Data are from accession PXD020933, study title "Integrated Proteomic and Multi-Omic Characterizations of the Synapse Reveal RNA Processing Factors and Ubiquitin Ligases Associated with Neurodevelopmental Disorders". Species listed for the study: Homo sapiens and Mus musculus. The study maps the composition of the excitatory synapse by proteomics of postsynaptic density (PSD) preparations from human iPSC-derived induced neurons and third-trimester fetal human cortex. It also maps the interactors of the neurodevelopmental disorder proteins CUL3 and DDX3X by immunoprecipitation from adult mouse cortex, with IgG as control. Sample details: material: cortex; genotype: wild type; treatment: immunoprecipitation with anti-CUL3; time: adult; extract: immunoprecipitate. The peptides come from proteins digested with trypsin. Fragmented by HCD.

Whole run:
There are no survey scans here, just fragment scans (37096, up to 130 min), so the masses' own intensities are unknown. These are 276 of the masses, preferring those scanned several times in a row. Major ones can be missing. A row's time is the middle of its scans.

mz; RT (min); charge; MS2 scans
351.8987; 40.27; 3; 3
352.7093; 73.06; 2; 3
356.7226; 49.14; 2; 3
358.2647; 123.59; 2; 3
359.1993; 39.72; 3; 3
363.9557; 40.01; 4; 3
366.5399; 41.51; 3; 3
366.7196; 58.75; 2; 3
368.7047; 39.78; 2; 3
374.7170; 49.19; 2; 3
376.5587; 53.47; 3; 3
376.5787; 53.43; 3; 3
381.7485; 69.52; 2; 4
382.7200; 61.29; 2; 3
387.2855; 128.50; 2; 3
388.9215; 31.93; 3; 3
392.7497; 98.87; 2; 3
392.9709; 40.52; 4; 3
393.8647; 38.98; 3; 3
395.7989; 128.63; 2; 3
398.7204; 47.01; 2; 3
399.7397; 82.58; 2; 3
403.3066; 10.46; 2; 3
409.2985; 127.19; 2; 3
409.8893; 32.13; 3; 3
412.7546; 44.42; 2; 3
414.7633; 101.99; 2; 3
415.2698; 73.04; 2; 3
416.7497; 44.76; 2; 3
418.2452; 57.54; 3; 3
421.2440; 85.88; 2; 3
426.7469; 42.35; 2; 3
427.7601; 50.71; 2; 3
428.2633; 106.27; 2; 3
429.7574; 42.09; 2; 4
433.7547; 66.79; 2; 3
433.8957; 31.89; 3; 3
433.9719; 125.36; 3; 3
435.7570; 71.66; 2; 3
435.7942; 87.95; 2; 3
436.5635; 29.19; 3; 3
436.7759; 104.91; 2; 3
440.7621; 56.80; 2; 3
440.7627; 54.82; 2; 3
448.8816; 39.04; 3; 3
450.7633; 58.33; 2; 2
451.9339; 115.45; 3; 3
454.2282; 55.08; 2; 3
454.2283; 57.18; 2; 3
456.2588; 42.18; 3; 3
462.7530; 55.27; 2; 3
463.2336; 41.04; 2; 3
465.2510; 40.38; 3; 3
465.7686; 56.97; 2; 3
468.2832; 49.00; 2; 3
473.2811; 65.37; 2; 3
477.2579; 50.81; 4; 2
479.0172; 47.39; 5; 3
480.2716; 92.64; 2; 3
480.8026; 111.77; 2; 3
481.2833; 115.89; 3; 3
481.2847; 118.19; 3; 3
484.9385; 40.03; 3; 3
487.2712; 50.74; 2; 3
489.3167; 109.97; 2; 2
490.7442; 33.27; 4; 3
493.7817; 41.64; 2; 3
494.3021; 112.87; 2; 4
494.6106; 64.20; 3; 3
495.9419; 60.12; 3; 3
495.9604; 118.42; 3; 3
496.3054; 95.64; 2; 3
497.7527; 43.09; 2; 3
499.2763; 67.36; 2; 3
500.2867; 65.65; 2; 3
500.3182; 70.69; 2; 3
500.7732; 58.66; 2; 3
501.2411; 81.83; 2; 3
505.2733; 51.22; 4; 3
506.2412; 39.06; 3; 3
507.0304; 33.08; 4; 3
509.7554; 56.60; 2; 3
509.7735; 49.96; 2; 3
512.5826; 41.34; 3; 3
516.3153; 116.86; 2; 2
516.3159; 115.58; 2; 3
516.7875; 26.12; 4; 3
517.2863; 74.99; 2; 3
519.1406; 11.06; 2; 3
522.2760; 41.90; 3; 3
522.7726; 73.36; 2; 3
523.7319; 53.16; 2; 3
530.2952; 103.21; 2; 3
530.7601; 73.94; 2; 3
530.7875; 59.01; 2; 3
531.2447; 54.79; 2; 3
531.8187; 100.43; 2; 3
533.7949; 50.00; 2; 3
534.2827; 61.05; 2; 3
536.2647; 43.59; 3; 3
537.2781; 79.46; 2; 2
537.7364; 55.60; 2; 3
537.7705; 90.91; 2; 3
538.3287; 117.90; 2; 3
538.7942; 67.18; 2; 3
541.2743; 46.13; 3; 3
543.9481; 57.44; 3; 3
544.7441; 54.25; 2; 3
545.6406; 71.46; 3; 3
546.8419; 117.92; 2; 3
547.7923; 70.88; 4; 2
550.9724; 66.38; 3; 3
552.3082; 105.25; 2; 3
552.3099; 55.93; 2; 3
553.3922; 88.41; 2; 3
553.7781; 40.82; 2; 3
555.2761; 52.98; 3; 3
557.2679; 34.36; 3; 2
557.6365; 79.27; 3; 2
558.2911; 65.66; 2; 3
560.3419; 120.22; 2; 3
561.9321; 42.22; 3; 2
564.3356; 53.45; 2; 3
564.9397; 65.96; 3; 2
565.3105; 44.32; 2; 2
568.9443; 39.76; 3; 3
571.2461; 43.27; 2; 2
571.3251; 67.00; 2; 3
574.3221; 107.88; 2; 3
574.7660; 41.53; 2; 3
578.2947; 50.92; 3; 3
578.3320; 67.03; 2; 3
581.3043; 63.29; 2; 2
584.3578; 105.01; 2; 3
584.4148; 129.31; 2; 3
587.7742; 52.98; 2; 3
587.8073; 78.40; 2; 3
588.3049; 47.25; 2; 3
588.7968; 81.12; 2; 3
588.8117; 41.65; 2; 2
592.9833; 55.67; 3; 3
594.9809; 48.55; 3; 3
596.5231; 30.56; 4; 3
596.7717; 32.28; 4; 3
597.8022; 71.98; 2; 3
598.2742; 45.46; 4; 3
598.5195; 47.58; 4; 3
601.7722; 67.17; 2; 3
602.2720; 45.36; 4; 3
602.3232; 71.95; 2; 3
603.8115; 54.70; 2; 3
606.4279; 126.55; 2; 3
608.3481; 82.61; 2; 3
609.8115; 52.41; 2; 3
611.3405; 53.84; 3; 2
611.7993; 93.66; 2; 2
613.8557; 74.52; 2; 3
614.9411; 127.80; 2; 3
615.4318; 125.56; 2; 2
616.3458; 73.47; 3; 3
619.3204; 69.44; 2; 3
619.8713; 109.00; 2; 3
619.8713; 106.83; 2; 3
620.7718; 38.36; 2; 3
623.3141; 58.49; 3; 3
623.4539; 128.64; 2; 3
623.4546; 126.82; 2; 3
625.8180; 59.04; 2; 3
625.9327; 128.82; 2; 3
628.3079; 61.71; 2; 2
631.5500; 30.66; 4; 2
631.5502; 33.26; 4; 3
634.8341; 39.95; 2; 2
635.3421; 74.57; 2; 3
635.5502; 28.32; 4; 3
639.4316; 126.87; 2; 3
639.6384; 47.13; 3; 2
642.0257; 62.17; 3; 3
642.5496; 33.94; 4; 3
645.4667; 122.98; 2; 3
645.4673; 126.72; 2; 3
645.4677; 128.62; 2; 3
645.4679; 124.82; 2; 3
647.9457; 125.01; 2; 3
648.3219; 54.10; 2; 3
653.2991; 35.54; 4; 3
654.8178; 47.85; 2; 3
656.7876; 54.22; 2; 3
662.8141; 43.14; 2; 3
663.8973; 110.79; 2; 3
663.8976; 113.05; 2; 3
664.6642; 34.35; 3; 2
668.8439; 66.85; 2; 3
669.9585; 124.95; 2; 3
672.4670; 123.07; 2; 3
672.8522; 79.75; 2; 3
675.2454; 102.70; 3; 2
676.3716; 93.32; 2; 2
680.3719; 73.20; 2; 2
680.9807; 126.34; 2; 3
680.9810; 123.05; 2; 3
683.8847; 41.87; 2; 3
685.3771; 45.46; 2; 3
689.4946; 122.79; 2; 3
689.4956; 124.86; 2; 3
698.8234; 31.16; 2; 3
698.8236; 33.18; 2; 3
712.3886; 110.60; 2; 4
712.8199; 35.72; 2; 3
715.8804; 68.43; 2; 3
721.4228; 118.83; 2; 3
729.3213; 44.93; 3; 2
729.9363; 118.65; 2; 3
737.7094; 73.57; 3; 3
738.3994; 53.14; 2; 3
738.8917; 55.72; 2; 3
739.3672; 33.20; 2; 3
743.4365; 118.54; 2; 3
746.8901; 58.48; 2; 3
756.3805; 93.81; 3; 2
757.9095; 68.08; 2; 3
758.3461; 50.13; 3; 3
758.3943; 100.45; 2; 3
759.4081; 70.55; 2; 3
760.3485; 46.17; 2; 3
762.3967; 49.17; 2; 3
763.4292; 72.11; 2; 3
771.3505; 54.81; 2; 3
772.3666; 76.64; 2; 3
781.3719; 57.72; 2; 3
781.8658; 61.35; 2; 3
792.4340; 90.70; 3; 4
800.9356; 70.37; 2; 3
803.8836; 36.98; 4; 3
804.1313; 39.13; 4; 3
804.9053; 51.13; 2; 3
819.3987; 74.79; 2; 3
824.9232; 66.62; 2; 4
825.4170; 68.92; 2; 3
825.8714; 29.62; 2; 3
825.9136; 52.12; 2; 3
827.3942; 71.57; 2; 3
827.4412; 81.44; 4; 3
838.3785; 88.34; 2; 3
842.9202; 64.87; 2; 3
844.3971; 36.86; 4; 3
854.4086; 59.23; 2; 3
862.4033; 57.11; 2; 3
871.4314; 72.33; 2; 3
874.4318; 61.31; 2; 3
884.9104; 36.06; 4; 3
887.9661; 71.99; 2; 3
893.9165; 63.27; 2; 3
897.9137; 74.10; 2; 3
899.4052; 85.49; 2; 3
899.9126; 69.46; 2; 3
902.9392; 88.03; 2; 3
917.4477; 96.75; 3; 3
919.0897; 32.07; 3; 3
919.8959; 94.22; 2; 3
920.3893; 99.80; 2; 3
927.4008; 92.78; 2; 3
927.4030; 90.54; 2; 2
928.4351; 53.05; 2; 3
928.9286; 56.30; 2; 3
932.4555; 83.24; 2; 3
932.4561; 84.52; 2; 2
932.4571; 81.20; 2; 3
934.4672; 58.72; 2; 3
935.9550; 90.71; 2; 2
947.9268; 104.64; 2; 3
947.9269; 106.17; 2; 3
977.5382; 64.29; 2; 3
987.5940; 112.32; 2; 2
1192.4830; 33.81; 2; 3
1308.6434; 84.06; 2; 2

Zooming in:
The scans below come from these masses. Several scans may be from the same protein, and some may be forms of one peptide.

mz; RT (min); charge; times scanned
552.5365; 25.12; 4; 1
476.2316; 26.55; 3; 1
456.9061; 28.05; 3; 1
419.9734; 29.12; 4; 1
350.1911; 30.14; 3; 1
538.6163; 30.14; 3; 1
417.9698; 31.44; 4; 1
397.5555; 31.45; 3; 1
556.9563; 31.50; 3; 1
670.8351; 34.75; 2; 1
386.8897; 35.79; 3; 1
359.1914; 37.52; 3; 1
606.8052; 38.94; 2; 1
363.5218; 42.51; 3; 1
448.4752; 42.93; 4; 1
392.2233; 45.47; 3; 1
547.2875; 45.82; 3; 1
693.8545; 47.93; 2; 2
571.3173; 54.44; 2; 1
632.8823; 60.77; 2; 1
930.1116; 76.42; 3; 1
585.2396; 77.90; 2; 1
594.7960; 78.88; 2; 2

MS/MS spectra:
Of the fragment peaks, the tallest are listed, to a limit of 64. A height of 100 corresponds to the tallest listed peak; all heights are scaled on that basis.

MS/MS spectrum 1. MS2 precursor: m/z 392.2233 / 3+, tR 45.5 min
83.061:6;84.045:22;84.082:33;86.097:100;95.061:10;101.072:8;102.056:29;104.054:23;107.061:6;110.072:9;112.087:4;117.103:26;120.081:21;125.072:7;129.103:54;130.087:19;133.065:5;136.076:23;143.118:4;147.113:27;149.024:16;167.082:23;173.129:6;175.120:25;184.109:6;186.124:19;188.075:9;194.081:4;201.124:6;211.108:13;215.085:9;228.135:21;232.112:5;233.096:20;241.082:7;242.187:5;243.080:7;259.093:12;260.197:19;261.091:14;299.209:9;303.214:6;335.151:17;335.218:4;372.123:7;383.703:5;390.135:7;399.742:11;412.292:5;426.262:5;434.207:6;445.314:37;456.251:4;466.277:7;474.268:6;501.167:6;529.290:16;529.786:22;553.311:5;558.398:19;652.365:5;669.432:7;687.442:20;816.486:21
Ions assigned:
147.11	y1
260.20	y2
445.31	y4
558.40	y5
687.44	y6
816.49	y7
474.27	y8²⁺
228.14	b2
129.10	y1-H2O
130.09	y1-NH3
242.19	y2-H2O
669.43	y6-H2O
335.22	y6-H2O²⁺
399.74	y7-H2O²⁺
529.29	y9-H2O²⁺
529.79	y9-NH3²⁺
211.11	b2-NH3
186.12	internal GK
233.10	internal ME-CO
241.08	internal EE-H2O
243.08	internal ME-H2O
259.09	internal EE
261.09	internal ME
299.21	internal LGK
372.12	internal MEE-H2O
390.14	internal MEE
412.29	internal LGKL
84.05	immonium E-H2O
84.08	immonium K-NH3
86.10	immonium L/I
101.07	immonium Q
102.06	immonium E
104.05	immonium M
Peptide matches:
1. VQMEELGKLK, probability 99%

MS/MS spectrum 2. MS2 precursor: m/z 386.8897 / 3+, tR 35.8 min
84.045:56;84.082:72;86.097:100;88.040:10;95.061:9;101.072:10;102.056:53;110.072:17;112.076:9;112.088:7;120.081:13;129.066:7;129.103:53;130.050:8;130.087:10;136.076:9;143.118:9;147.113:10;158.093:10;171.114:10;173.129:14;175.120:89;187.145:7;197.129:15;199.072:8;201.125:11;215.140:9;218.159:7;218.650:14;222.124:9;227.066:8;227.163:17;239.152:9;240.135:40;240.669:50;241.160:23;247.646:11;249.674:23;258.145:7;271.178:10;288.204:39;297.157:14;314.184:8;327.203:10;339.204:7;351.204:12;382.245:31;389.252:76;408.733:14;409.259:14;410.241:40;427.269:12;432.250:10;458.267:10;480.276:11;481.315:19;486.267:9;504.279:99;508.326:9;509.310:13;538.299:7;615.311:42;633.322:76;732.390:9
Ions assigned:
175.12	y1
288.20	y2
389.25	y3
504.28	y4
633.32	y5
732.39	y6
314.18	b3
427.27	b4
158.09	y1-NH3
271.18	y2-NH3
486.27	y4-H2O
615.31	y5-H2O
239.15	b2-H2O
240.14	b2-NH3
297.16	b3-NH3
409.26	b4-H2O
410.24	b4-NH3
508.33	b5-H2O
509.31	b5-NH3
101.07	a1
143.12	internal GL-CO
171.11	internal GL
187.15	internal TL-CO
197.13	internal TL-H2O
215.14	internal TL
84.05	immonium E-H2O
84.08	immonium K-NH3
86.10	immonium L/I
88.04	immonium D
102.06	immonium E
112.09	immonium R-NH3
Peptide matches:
1. QKGLVEDTLR, probability 99%

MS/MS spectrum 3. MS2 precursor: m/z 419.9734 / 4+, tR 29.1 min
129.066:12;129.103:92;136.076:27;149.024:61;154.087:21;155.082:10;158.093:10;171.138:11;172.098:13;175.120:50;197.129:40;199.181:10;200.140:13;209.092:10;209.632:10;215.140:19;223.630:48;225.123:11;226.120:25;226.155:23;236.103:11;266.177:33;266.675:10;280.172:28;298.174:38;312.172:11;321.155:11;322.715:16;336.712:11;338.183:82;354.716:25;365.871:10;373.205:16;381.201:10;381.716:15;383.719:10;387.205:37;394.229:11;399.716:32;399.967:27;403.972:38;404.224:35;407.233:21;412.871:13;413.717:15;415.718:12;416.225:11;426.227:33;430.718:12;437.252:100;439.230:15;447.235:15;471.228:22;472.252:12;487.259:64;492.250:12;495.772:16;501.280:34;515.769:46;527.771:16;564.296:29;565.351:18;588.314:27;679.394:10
Ions assigned:
175.12	y1
338.18	y2
437.25	y3
565.35	y4
679.39	y5
413.72	y6²⁺
471.23	y7²⁺
527.77	y8²⁺
312.17	b5²⁺
426.23	b7²⁺
447.24	b11³⁺
158.09	y1-NH3
321.16	y2-NH3
381.72	y6-CH4SO²⁺
439.23	y7-CH4SO²⁺
495.77	y8-CH4SO²⁺
403.97	prec-CH4SO⁴⁺
415.72	prec-NH3⁴⁺
136.08	immonium Y
404.22	prec-CH4SO⁴⁺+i
Peptide matches:
1. HKPM(ox)LIDM(ox)NKVYR, probability 99%

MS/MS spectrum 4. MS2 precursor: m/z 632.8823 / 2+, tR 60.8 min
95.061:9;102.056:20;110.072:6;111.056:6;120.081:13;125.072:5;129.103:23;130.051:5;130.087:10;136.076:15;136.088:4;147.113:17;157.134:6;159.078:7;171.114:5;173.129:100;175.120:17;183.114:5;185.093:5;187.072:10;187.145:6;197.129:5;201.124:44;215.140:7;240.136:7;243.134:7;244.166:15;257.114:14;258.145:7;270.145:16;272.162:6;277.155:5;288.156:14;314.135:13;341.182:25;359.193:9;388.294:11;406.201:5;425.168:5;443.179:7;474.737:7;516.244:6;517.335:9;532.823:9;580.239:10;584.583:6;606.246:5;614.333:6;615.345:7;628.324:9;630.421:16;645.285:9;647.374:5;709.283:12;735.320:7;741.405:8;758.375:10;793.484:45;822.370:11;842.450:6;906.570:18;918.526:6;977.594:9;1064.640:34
Ions assigned:
147.11	y1
388.29	y3
517.34	y4
630.42	y5
793.48	y6
906.57	y7
1064.64	y9
532.82	y9²⁺
201.12	b2
288.16	b3
359.19	b4
129.10	y1-H2O
130.09	y1-NH3
183.11	b2-H2O
270.15	b3-H2O
341.18	b4-H2O
173.13	a2
159.08	internal SA
215.14	internal LE-CO
240.14	internal EK-H2O
243.13	internal LE
258.15	internal EK
272.16	internal LSA
277.16	internal IY
406.20	internal YLE
102.06	immonium E
136.08	immonium Y
Peptide matches:
1. SLSAIYLEKLK, probability 99%

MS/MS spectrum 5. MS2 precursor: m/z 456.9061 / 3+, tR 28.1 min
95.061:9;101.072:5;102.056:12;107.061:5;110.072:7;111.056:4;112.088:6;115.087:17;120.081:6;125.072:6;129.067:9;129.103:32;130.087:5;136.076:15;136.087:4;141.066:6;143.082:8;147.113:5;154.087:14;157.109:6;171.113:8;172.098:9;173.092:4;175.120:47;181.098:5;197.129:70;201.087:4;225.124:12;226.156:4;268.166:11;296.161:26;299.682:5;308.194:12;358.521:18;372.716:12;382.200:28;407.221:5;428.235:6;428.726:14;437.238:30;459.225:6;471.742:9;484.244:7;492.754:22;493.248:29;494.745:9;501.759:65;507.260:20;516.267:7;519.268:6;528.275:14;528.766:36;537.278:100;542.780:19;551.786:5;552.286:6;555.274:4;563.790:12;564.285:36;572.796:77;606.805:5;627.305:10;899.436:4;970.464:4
Ions assigned:
175.12	y1
308.19	y4²⁺
372.72	y5²⁺
437.24	y6²⁺
501.76	y7²⁺
537.28	y8²⁺
358.52	y8³⁺
572.80	y9²⁺
382.20	y9³⁺
225.12	b2
296.16	b3
157.11	y1-H2O
299.68	y4-NH3²⁺
428.24	y6-H2O²⁺
428.73	y6-NH3²⁺
492.75	y7-H2O²⁺
493.25	y7-NH3²⁺
528.28	y8-H2O²⁺
528.77	y8-NH3²⁺
563.79	y9-H2O²⁺
564.29	y9-NH3²⁺
197.13	a2
268.17	a3
115.09	internal AA-CO
143.08	internal AA
173.09	internal AE-CO
201.09	internal AE
101.07	immonium Q
102.06	immonium E
112.09	immonium R-NH3
Peptide matches:
1. (pyro)-QLAAEEEQRRR, probability 99%

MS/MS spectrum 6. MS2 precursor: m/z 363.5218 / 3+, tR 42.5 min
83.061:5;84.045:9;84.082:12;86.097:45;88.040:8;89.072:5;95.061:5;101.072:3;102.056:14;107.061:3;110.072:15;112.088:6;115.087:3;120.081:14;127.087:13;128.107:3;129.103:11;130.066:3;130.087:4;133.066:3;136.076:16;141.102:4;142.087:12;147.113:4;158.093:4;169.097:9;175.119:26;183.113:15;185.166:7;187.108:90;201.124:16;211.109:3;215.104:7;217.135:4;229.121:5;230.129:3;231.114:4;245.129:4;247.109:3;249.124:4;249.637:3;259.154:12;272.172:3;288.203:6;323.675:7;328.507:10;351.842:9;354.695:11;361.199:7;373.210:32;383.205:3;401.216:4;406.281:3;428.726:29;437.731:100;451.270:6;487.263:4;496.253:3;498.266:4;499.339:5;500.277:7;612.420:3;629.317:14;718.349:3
Ions assigned:
175.12	y1
361.20	y2
259.15	y3²⁺
323.68	y4²⁺
373.21	y5²⁺
437.73	y6²⁺
487.26	y7²⁺
215.10	b2
158.09	y1-NH3
500.28	y3-NH3
629.32	y4-NH3
428.73	y6-H2O²⁺
88.04	a1
187.11	a2
201.12	internal VE-CO
211.11	internal VE-H2O
229.12	internal VE
84.05	immonium E-H2O
102.06	immonium E
112.09	immonium R-NH3
Peptide matches:
1. DVEVERWR, probability 99%

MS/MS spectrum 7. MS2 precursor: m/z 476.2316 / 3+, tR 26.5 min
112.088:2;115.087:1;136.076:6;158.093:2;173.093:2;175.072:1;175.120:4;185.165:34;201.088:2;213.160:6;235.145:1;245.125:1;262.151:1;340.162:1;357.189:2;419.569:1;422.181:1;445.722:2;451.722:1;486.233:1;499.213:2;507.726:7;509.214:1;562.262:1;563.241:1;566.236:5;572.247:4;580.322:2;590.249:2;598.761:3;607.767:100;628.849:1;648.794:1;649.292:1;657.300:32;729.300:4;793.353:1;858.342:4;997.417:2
Ions assigned:
175.12	y1
262.15	y2
422.18	y3
509.21	y4
566.24	y5
729.30	y6
858.34	y7
507.73	y8²⁺
572.25	y9²⁺
607.77	y10²⁺
657.30	y11²⁺
213.16	b2
158.09	y1-NH3
245.13	y2-NH3
997.42	y8-NH3
499.21	y8-NH3²⁺
563.24	y9-H2O²⁺
598.76	y10-H2O²⁺
185.17	a2
173.09	internal AE-CO
201.09	internal AE
357.19	internal AER
486.23	internal AERE
112.09	immonium R-NH3
136.08	immonium Y
Peptide matches:
1. LVAEREYGSC(cam)SR, probability 99%

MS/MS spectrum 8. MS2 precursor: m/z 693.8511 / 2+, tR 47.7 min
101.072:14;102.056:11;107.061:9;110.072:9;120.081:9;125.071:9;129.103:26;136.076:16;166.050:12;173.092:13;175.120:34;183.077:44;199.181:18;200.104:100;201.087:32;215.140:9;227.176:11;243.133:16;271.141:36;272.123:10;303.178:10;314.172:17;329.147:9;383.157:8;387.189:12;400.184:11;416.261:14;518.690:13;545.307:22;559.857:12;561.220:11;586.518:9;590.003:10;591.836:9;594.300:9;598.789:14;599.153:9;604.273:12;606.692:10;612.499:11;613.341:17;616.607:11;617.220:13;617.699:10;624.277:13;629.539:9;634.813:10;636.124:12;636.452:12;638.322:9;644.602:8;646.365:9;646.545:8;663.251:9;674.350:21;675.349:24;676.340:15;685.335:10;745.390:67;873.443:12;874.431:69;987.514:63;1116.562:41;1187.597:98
Ions assigned:
175.12	y1
303.18	y2
416.26	y3
545.31	y4
674.35	y5
745.39	y6
874.43	y7
987.51	y8
1116.56	y9
1187.60	y10
594.30	y10²⁺
200.10	b2
271.14	b3
400.18	b4
183.08	b2-NH3
383.16	b4-NH3
685.34	prec-NH3²⁺
173.09	internal AE-CO
201.09	internal AE
215.14	internal EL-CO
243.13	internal EL
314.17	internal AEL
329.15	internal QAE
101.07	immonium Q
102.06	immonium E
Peptide matches:
1. AQAELEAQ(deam)ELQR, probability 99%

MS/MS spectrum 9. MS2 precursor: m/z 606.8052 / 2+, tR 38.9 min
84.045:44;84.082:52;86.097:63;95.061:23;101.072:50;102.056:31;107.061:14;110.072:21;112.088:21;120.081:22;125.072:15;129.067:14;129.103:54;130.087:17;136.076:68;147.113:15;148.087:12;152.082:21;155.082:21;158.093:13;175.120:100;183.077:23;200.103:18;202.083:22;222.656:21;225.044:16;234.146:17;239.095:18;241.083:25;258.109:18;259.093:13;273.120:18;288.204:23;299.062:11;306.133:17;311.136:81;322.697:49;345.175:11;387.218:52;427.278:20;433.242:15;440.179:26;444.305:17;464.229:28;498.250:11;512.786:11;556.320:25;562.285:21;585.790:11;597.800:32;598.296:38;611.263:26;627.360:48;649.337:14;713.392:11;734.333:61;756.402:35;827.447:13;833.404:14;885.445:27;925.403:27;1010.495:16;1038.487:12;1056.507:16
Ions assigned:
175.12	y1
288.20	y2
444.31	y3
322.70	y5²⁺
387.22	y6²⁺
183.08	b2
311.14	b3
440.18	b4
925.40	b8
1038.49	b9
158.09	y1-NH3
427.28	y3-NH3
556.32	y4-NH3
627.36	y5-NH3
756.40	y6-NH3
885.45	y7-NH3
84.05	a1
155.08	a2
1010.50	a9
597.80	prec-H2O²⁺
598.30	prec-NH3²⁺
200.10	internal AQ
241.08	internal EE-H2O
258.11	internal QE
259.09	internal EE
86.10	immonium L/I
101.07	immonium Q
102.06	immonium E
112.09	immonium R-NH3
Peptide matches:
1. (pyro)-QAQEEAERLR, probability 99%

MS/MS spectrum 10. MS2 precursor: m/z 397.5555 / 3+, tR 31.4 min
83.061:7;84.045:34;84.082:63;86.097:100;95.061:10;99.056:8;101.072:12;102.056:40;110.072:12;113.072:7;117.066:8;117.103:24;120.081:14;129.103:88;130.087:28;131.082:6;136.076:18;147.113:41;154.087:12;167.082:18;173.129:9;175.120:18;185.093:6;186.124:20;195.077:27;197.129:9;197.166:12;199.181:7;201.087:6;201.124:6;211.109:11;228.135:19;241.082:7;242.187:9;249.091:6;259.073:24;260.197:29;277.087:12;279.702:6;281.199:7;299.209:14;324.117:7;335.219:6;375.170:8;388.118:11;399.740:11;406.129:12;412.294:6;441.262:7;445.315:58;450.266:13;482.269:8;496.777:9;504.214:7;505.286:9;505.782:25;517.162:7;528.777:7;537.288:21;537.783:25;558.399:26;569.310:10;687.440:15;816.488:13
Relative to scan 1, this peptide measures about 16.00 Da heavier. Recurring here: that scan's b2, y1, y2, y4, y5, y6 and y7. Moved by the same mass, divided by the ion's charge: that scan's y8²⁺ to 482.27.
Ions assigned:
147.11	y1
260.20	y2
445.32	y4
558.40	y5
279.70	y5²⁺
687.44	y6
816.49	y7
482.27	y8²⁺
228.14	b2
375.17	b3
504.21	b4
129.10	y1-H2O
130.09	y1-NH3
242.19	y2-H2O
335.22	y6-H2O²⁺
399.74	y7-H2O²⁺
450.27	y8-CH4SO²⁺
537.29	y9-H2O²⁺
537.78	y9-NH3²⁺
211.11	b2-NH3
299.21	internal LGK
388.12	internal M(ox)EE-H2O
406.13	internal M(ox)EE
412.29	internal LGKL
84.05	immonium E-H2O
84.08	immonium K-NH3
86.10	immonium L/I
101.07	immonium Q
102.06	immonium E
Peptide matches:
1. VQM(ox)EELGKLK, probability 99%

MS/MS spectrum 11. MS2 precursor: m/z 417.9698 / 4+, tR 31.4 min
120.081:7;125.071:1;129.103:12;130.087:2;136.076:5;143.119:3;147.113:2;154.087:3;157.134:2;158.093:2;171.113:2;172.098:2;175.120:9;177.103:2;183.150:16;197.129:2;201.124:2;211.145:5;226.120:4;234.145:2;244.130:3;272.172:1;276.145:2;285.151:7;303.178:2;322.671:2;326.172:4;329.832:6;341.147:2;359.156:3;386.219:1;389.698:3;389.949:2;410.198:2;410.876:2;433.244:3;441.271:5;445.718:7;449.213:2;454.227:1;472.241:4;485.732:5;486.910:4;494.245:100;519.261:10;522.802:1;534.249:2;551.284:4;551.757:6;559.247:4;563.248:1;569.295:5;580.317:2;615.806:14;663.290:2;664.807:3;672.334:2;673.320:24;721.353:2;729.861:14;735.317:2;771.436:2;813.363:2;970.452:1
Ions assigned:
175.12	y1
303.18	y2
534.25	y4
663.29	y5
410.20	y6²⁺
445.72	y7²⁺
494.25	y8²⁺
329.83	y8³⁺
551.76	y9²⁺
615.81	y10²⁺
410.88	y10³⁺
673.32	y11²⁺
449.21	y11³⁺
729.86	y12²⁺
486.91	y12³⁺
519.26	y13³⁺
389.70	y13⁴⁺
211.15	b2
158.09	y1-NH3
970.45	y8-NH3
485.73	y8-NH3²⁺
664.81	y11-NH3²⁺
721.35	y12-NH3²⁺
183.15	a2
244.13	internal DK
326.17	internal PLD
359.16	internal DKD
472.24	internal LDKD
569.30	internal PLDKD
389.95	y13⁴⁺+i
Peptide matches:
1. LPLDKDPAREC(cam)AQR, probability 99%

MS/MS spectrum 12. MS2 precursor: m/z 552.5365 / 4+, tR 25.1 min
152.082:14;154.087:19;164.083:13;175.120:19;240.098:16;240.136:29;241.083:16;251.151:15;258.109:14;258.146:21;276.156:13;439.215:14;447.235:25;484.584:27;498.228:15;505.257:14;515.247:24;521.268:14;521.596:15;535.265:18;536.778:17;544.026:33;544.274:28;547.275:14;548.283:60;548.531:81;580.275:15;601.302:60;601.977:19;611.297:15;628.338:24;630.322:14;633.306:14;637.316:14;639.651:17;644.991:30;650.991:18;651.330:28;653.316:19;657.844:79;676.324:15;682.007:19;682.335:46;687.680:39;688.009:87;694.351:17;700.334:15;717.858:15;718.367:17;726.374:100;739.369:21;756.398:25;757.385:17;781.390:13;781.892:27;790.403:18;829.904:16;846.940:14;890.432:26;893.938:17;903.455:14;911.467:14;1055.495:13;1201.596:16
Ions assigned:
276.16	y2
536.78	y8²⁺
1201.60	y9
601.30	y9²⁺
657.84	y10²⁺
726.37	y11²⁺
484.58	y11³⁺
790.40	y12²⁺
846.94	y13²⁺
911.47	y14²⁺
650.99	y15³⁺
515.25	b4
628.34	b5
756.40	b6
447.24	b7²⁺
601.98	b14³⁺
687.68	b16³⁺
258.15	y2-H2O
717.86	y11-NH3²⁺
781.39	y12-H2O²⁺
781.89	y12-NH3²⁺
240.14	b2-NH3
498.23	b4-NH3
611.30	b5-NH3
739.37	b6-NH3
893.94	b14-NH3²⁺
548.28	prec-NH3⁴⁺
240.10	internal QE-H2O
251.15	internal HL
258.11	internal QE
548.53	prec-NH3⁴⁺+i
651.33	y15³⁺+i
688.01	b16³⁺+i
Peptide matches:
1. KQEELQHLEQQRQQQEK, probability 99%

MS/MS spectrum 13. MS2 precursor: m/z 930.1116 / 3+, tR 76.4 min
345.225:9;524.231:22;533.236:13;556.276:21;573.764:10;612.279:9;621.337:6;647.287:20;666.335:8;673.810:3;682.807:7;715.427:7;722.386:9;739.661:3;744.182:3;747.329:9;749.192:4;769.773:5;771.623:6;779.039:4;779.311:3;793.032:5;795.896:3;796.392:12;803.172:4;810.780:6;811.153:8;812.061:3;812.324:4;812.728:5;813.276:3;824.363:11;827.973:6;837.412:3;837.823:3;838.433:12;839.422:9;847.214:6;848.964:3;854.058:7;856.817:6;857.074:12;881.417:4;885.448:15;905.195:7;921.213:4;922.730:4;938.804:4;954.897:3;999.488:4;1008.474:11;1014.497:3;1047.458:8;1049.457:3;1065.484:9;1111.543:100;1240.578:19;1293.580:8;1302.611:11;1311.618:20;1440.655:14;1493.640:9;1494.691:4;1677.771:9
Ions assigned:
345.23	y3
621.34	y5
722.39	y6
885.45	y7
1014.50	y8
1111.54	y9
556.28	y9²⁺
1240.58	y10
1311.62	y11
1440.66	y12
1302.61	y24²⁺
796.39	b8
1008.47	b10
1065.48	b11
1677.77	b17
612.28	y10-NH3²⁺
1293.58	y24-H2O²⁺
Peptide matches:
1. ALPN(deam)GRDAPDGPSVEAEPEYTFEGLR, probability 85%

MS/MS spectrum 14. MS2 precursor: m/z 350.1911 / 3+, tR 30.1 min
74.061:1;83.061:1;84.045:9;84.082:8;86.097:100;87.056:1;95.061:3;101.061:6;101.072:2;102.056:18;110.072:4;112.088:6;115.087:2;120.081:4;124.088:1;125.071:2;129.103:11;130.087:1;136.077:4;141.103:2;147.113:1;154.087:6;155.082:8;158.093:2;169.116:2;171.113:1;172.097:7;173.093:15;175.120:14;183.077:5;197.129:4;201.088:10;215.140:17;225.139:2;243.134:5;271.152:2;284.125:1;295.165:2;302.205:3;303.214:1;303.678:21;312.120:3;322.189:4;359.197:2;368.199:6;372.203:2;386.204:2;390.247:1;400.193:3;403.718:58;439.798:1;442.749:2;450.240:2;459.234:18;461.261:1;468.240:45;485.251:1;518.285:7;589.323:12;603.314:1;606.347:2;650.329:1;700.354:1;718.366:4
Ions assigned:
175.12	y1
322.19	y2
606.35	y5
303.68	y5²⁺
368.20	y6²⁺
403.72	y7²⁺
468.24	y8²⁺
243.13	b2
158.09	y1-NH3
461.26	y3-NH3
518.29	y4-NH3
589.32	y5-NH3
295.17	y5-NH3²⁺
718.37	y6-NH3
359.20	y6-H2O²⁺
459.23	y8-H2O²⁺
215.14	a2
173.09	internal EA-CO
183.08	internal EA-H2O
201.09	internal EA
84.05	immonium E-H2O
86.10	immonium L/I
102.06	immonium E
112.09	immonium R-NH3
120.08	immonium F
Peptide matches:
1. LEAEAGRFR, probability 99%

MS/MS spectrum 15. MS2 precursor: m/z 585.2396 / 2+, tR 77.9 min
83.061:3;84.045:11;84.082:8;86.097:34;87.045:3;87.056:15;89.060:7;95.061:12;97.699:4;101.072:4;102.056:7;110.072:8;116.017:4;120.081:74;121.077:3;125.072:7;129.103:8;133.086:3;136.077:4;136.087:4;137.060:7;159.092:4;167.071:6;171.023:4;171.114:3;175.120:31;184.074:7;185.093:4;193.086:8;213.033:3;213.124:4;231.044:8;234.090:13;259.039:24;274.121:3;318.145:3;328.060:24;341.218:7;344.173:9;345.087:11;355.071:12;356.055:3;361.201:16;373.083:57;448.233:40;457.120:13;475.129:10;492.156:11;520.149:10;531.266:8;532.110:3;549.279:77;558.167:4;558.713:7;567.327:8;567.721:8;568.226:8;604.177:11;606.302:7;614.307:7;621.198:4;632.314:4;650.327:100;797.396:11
Ions assigned:
175.12	y1
361.20	y2
448.23	y3
549.28	y4
650.33	y5
797.40	y6
259.04	b2
373.08	b3
520.15	b4
621.20	b5
344.17	y2-NH3
531.27	y4-H2O
632.31	y5-H2O
355.07	b3-H2O
356.06	b3-NH3
604.18	b5-NH3
116.02	a1
231.04	a2
345.09	a3
492.16	a4
274.12	internal SW
87.06	immonium N
120.08	immonium F
159.09	immonium W
Peptide matches:
1. C(pyrocam)DNFTTSWR, probability 75%

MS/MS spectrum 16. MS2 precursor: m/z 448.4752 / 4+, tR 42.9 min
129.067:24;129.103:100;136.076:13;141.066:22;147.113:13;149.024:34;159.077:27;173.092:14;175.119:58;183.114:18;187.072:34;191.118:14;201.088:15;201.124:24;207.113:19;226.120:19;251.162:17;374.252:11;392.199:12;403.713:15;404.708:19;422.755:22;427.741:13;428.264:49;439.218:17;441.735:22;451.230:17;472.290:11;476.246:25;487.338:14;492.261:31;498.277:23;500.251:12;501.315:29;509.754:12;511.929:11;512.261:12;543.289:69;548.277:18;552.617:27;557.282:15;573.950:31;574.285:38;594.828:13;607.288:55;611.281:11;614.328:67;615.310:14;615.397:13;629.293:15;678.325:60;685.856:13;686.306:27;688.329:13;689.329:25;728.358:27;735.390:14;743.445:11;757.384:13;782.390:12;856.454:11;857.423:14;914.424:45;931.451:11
Ions assigned:
175.12	y1
492.26	y4
607.29	y5
678.33	y6
403.71	y7²⁺
511.93	y13³⁺
573.95	y15³⁺
129.07	b2
557.28	b10²⁺
428.26	y4-CH4SO
543.29	y5-CH4SO
614.33	y6-CH4SO
548.28	b10-H2O²⁺
500.25	internal VERD
512.26	y13³⁺+i
574.29	y15³⁺+i
Peptide matches:
1. AGEVERDLDKADGM(ox)IR, probability 99%

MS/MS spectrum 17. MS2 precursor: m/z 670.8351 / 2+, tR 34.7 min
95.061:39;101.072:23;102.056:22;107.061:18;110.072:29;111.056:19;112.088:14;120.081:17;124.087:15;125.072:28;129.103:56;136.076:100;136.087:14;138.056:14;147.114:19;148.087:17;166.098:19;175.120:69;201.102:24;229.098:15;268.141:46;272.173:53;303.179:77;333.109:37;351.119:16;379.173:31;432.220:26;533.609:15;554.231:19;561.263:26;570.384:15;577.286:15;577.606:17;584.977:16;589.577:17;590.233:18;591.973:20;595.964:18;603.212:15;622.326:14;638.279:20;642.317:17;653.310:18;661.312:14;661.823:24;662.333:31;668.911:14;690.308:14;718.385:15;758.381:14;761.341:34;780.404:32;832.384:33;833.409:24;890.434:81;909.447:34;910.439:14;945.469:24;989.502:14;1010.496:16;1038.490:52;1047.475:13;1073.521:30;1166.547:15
Ions assigned:
175.12	y1
303.18	y2
432.22	y3
561.26	y4
690.31	y5
761.34	y6
832.38	y7
945.47	y8
1073.52	y9
268.14	b2
780.40	b7
909.45	b8
1038.49	b9
1166.55	b10
379.17	b3-NH3
1010.50	a9
661.82	prec-H2O²⁺
101.07	immonium Q
102.06	immonium E
112.09	immonium R-NH3
Peptide matches:
1. (pyro)-QRQLAAEEEQR, probability 99%

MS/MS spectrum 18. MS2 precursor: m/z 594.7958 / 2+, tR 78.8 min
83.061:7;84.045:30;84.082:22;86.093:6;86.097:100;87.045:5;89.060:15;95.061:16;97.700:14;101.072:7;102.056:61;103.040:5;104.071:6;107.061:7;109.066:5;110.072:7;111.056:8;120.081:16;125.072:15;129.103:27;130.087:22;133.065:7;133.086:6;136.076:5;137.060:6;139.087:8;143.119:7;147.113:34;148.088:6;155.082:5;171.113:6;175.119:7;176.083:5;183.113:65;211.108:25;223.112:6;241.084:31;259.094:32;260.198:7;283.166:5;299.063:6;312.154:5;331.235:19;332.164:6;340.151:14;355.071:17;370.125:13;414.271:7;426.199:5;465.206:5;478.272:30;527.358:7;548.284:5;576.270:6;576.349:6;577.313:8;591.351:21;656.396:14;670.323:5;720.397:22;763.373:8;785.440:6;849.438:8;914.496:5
Ions assigned:
147.11	y1
260.20	y2
331.24	y3
478.27	y4
591.35	y5
720.40	y6
849.44	y7
211.11	b2
340.15	b3
129.10	y1-H2O
130.09	y1-NH3
414.27	y4-CH4SO
527.36	y5-CH4SO
656.40	y6-CH4SO
785.44	y7-CH4SO
84.05	a1
183.11	a2
312.15	a3
241.08	internal EE-H2O
259.09	internal EE
332.16	internal IM(ox)A
84.08	immonium K-NH3
86.10	immonium L/I
101.07	immonium Q
102.06	immonium E
Peptide matches:
1. (pyro)-QVEEEIM(ox)ALK, probability 99%

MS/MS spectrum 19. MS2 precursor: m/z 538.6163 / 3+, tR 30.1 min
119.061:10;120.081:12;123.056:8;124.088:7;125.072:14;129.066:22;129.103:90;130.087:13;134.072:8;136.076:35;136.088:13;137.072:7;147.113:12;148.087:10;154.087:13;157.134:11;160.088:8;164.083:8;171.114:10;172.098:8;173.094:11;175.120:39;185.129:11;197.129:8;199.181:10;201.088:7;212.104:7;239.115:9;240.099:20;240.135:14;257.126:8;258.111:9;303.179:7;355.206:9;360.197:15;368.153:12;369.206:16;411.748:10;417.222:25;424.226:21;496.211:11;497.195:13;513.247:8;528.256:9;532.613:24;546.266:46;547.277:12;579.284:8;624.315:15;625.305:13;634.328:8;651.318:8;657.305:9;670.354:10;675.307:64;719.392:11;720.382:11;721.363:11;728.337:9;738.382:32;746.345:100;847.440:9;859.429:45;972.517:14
Ions assigned:
175.12	y1
303.18	y2
417.22	y3
546.27	y4
675.31	y5
746.35	y6
859.43	y7
972.52	y8
257.13	b2
528.26	y4-H2O
728.34	y6-H2O
670.35	y11-H2O²⁺
239.12	b2-H2O
240.10	b2-NH3
624.32	b5-H2O
738.38	b6-NH3
369.21	b6-H2O²⁺
532.61	prec-H2O³⁺
157.13	internal LA-CO
173.09	internal AE-CO
185.13	internal LA
201.09	internal AE
258.11	internal QE
Peptide matches:
1. QQQEKLLAEENQR, probability 99%

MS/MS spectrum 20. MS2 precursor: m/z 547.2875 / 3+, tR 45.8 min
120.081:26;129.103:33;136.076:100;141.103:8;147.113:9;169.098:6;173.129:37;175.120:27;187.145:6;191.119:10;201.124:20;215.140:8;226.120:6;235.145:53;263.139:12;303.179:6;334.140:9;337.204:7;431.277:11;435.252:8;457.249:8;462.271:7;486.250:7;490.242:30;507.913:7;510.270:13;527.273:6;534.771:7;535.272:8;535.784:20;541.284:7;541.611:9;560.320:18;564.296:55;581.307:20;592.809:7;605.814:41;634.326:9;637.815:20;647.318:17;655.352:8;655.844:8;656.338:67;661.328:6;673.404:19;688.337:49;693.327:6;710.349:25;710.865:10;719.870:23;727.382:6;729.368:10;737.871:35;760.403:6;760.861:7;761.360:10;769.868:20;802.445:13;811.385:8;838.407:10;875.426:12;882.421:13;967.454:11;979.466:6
Ions assigned:
175.12	y1
303.18	y2
431.28	y3
560.32	y4
673.40	y5
337.20	y5²⁺
802.45	y6
510.27	b4
581.31	b5
710.35	b6
838.41	b7
967.45	b8
457.25	y7-NH3²⁺
693.33	b6-NH3
541.28	prec-H2O³⁺
541.61	prec-NH3³⁺
Peptide matches:
1. (pyro)-QRELAEQELEKQR, probability 99%

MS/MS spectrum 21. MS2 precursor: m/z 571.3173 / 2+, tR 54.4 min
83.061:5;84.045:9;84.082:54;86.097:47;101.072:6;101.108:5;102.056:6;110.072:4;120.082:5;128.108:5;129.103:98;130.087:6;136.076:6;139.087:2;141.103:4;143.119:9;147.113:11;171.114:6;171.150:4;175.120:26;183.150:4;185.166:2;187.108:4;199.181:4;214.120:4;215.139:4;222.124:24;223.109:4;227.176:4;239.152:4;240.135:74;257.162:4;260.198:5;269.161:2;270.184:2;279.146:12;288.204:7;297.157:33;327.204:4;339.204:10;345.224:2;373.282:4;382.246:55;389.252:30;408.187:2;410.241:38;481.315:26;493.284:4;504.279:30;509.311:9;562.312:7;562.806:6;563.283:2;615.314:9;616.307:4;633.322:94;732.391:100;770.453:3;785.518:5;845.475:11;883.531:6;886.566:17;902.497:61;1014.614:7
Compared with scan 2, this peptide measures about 17.03 Da lighter. Recurring here: scan 2's y1, y2, y3, y4, y5 and y6. Moved by the same mass: that scan's b3 to 297.16, b4 to 410.24.
Ions assigned:
175.12	y1
288.20	y2
389.25	y3
504.28	y4
633.32	y5
732.39	y6
845.48	y7
902.50	y8
240.14	b2
297.16	b3
410.24	b4
509.31	b5
615.31	y5-H2O
222.12	b2-H2O
223.11	b2-NH3
279.15	b3-H2O
84.05	a1
269.16	a3
382.25	a4
481.32	a5
562.31	prec-H2O²⁺
562.81	prec-NH3²⁺
143.12	internal GL-CO
171.11	internal GL
215.14	internal TL
270.18	internal GLV
84.08	immonium K-NH3
86.10	immonium L/I
101.07	immonium Q
101.11	immonium K
102.06	immonium E
Peptide matches:
1. (pyro)-QKGLVEDTLR, probability 99%

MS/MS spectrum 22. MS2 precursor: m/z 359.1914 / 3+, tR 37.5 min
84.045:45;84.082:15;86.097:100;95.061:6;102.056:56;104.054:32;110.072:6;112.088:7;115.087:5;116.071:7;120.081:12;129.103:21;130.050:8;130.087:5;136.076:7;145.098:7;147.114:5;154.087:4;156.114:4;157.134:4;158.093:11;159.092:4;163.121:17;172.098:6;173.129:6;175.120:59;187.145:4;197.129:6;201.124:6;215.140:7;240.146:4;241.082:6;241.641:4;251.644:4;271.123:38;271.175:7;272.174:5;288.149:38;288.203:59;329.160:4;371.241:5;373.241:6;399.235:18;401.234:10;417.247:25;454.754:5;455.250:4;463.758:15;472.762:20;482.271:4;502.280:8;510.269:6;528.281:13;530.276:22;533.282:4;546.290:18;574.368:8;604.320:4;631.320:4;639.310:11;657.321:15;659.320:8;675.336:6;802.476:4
Ions assigned:
175.12	y1
288.20	y2
417.25	y3
546.29	y4
675.34	y5
472.76	y7²⁺
288.15	b2
401.23	b3
530.28	b4
659.32	b5
158.09	y1-NH3
271.18	y2-NH3
399.24	y3-H2O
528.28	y4-H2O
657.32	y5-H2O
463.76	y7-H2O²⁺
271.12	b2-NH3
373.24	a3
502.28	a4
631.32	a5
84.05	immonium E-H2O
86.10	immonium L/I
102.06	immonium E
104.05	immonium M
112.09	immonium R-NH3
Peptide matches:
1. MRIEEEIR, probability 99%

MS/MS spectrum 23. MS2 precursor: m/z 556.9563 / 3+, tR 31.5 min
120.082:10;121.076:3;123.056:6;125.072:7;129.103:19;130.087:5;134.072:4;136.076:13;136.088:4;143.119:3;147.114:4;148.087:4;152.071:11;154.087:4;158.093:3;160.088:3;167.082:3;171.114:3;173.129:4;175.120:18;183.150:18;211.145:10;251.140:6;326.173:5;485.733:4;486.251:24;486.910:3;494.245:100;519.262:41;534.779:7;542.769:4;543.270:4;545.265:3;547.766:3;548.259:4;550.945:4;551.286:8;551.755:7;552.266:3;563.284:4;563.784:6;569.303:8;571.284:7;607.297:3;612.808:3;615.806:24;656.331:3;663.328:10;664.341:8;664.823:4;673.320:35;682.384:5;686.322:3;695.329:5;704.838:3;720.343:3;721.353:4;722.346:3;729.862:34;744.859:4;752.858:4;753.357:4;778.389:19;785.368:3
The same neutral mass as scan 11, at another charge and at about the same time. The peaks in common include that scan's y1, y8²⁺, y9²⁺, y10²⁺, y11²⁺, y12²⁺, y12³⁺ and y13³⁺.
Ions assigned:
175.12	y1
494.25	y8²⁺
551.76	y9²⁺
615.81	y10²⁺
673.32	y11²⁺
729.86	y12²⁺
486.91	y12³⁺
778.39	y13²⁺
519.26	y13³⁺
211.15	b2
682.38	b6
158.09	y1-NH3
485.73	y8-NH3²⁺
607.30	y10-NH3²⁺
721.35	y12-NH3²⁺
183.15	a2
551.29	prec-NH3³⁺
326.17	internal PLD
Peptide matches:
1. LPLDKDPAREC(cam)AQR, probability 99%

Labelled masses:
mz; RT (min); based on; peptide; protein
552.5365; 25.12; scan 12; KQEELQHLEQQRQQQEK; Plec
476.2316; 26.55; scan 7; LVAEREYGSC(cam)SR; Plec
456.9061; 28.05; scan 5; (pyro)-QLAAEEEQRRR; Plec
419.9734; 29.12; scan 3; HKPM(ox)LIDM(ox)NKVYR; Plec
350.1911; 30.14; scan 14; LEAEAGRFR; Plec
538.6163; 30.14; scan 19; QQQEKLLAEENQR; Plec
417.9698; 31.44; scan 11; LPLDKDPAREC(cam)AQR; Plec
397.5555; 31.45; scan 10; VQM(ox)EELGKLK; Plec
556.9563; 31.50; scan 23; LPLDKDPAREC(cam)AQR; Plec
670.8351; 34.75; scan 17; (pyro)-QRQLAAEEEQR; Plec
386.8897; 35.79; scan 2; QKGLVEDTLR; Plec
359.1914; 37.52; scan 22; MRIEEEIR; Plec
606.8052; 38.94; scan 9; (pyro)-QAQEEAERLR; Plec
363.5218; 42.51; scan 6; DVEVERWR; Plec
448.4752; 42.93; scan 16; AGEVERDLDKADGM(ox)IR; Plec
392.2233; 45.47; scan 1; VQMEELGKLK; Plec
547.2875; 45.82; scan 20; (pyro)-QRELAEQELEKQR; Plec
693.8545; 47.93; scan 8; AQAELEAQ(deam)ELQR; Plec
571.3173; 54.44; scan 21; (pyro)-QKGLVEDTLR; Plec
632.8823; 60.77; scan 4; SLSAIYLEKLK; Plec
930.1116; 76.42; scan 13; ALPN(deam)GRDAPDGPSVEAEPEYTFEGLR; Plec
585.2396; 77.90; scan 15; C(pyrocam)DNFTTSWR (uncertain); Plec, if the peptide is right
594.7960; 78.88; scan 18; (pyro)-QVEEEIM(ox)ALK; Plec

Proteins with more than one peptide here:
- Scans 1, 2, 3, 4, 5, 6, 7, 8, 9, 10, 11, 12, 13, 14, 16, 17, 18, 19, 20, 21, 22 and 23: 19 peptides of Plectin (Plec, Q9QXS1). These scans cover residues 348-360, 583-598, 1097-1108, 1154-1167, 1224-1234, 1316-1323, 1529-1540, 1593-1600, 1636-1645, 1831-1843, 1934-1942, 2054-2063, 2067-2076, 2117-2129, 2380-2389, 2714-2738 and 2769-2794 of its 4691 residues. Scan 15 may belong here too.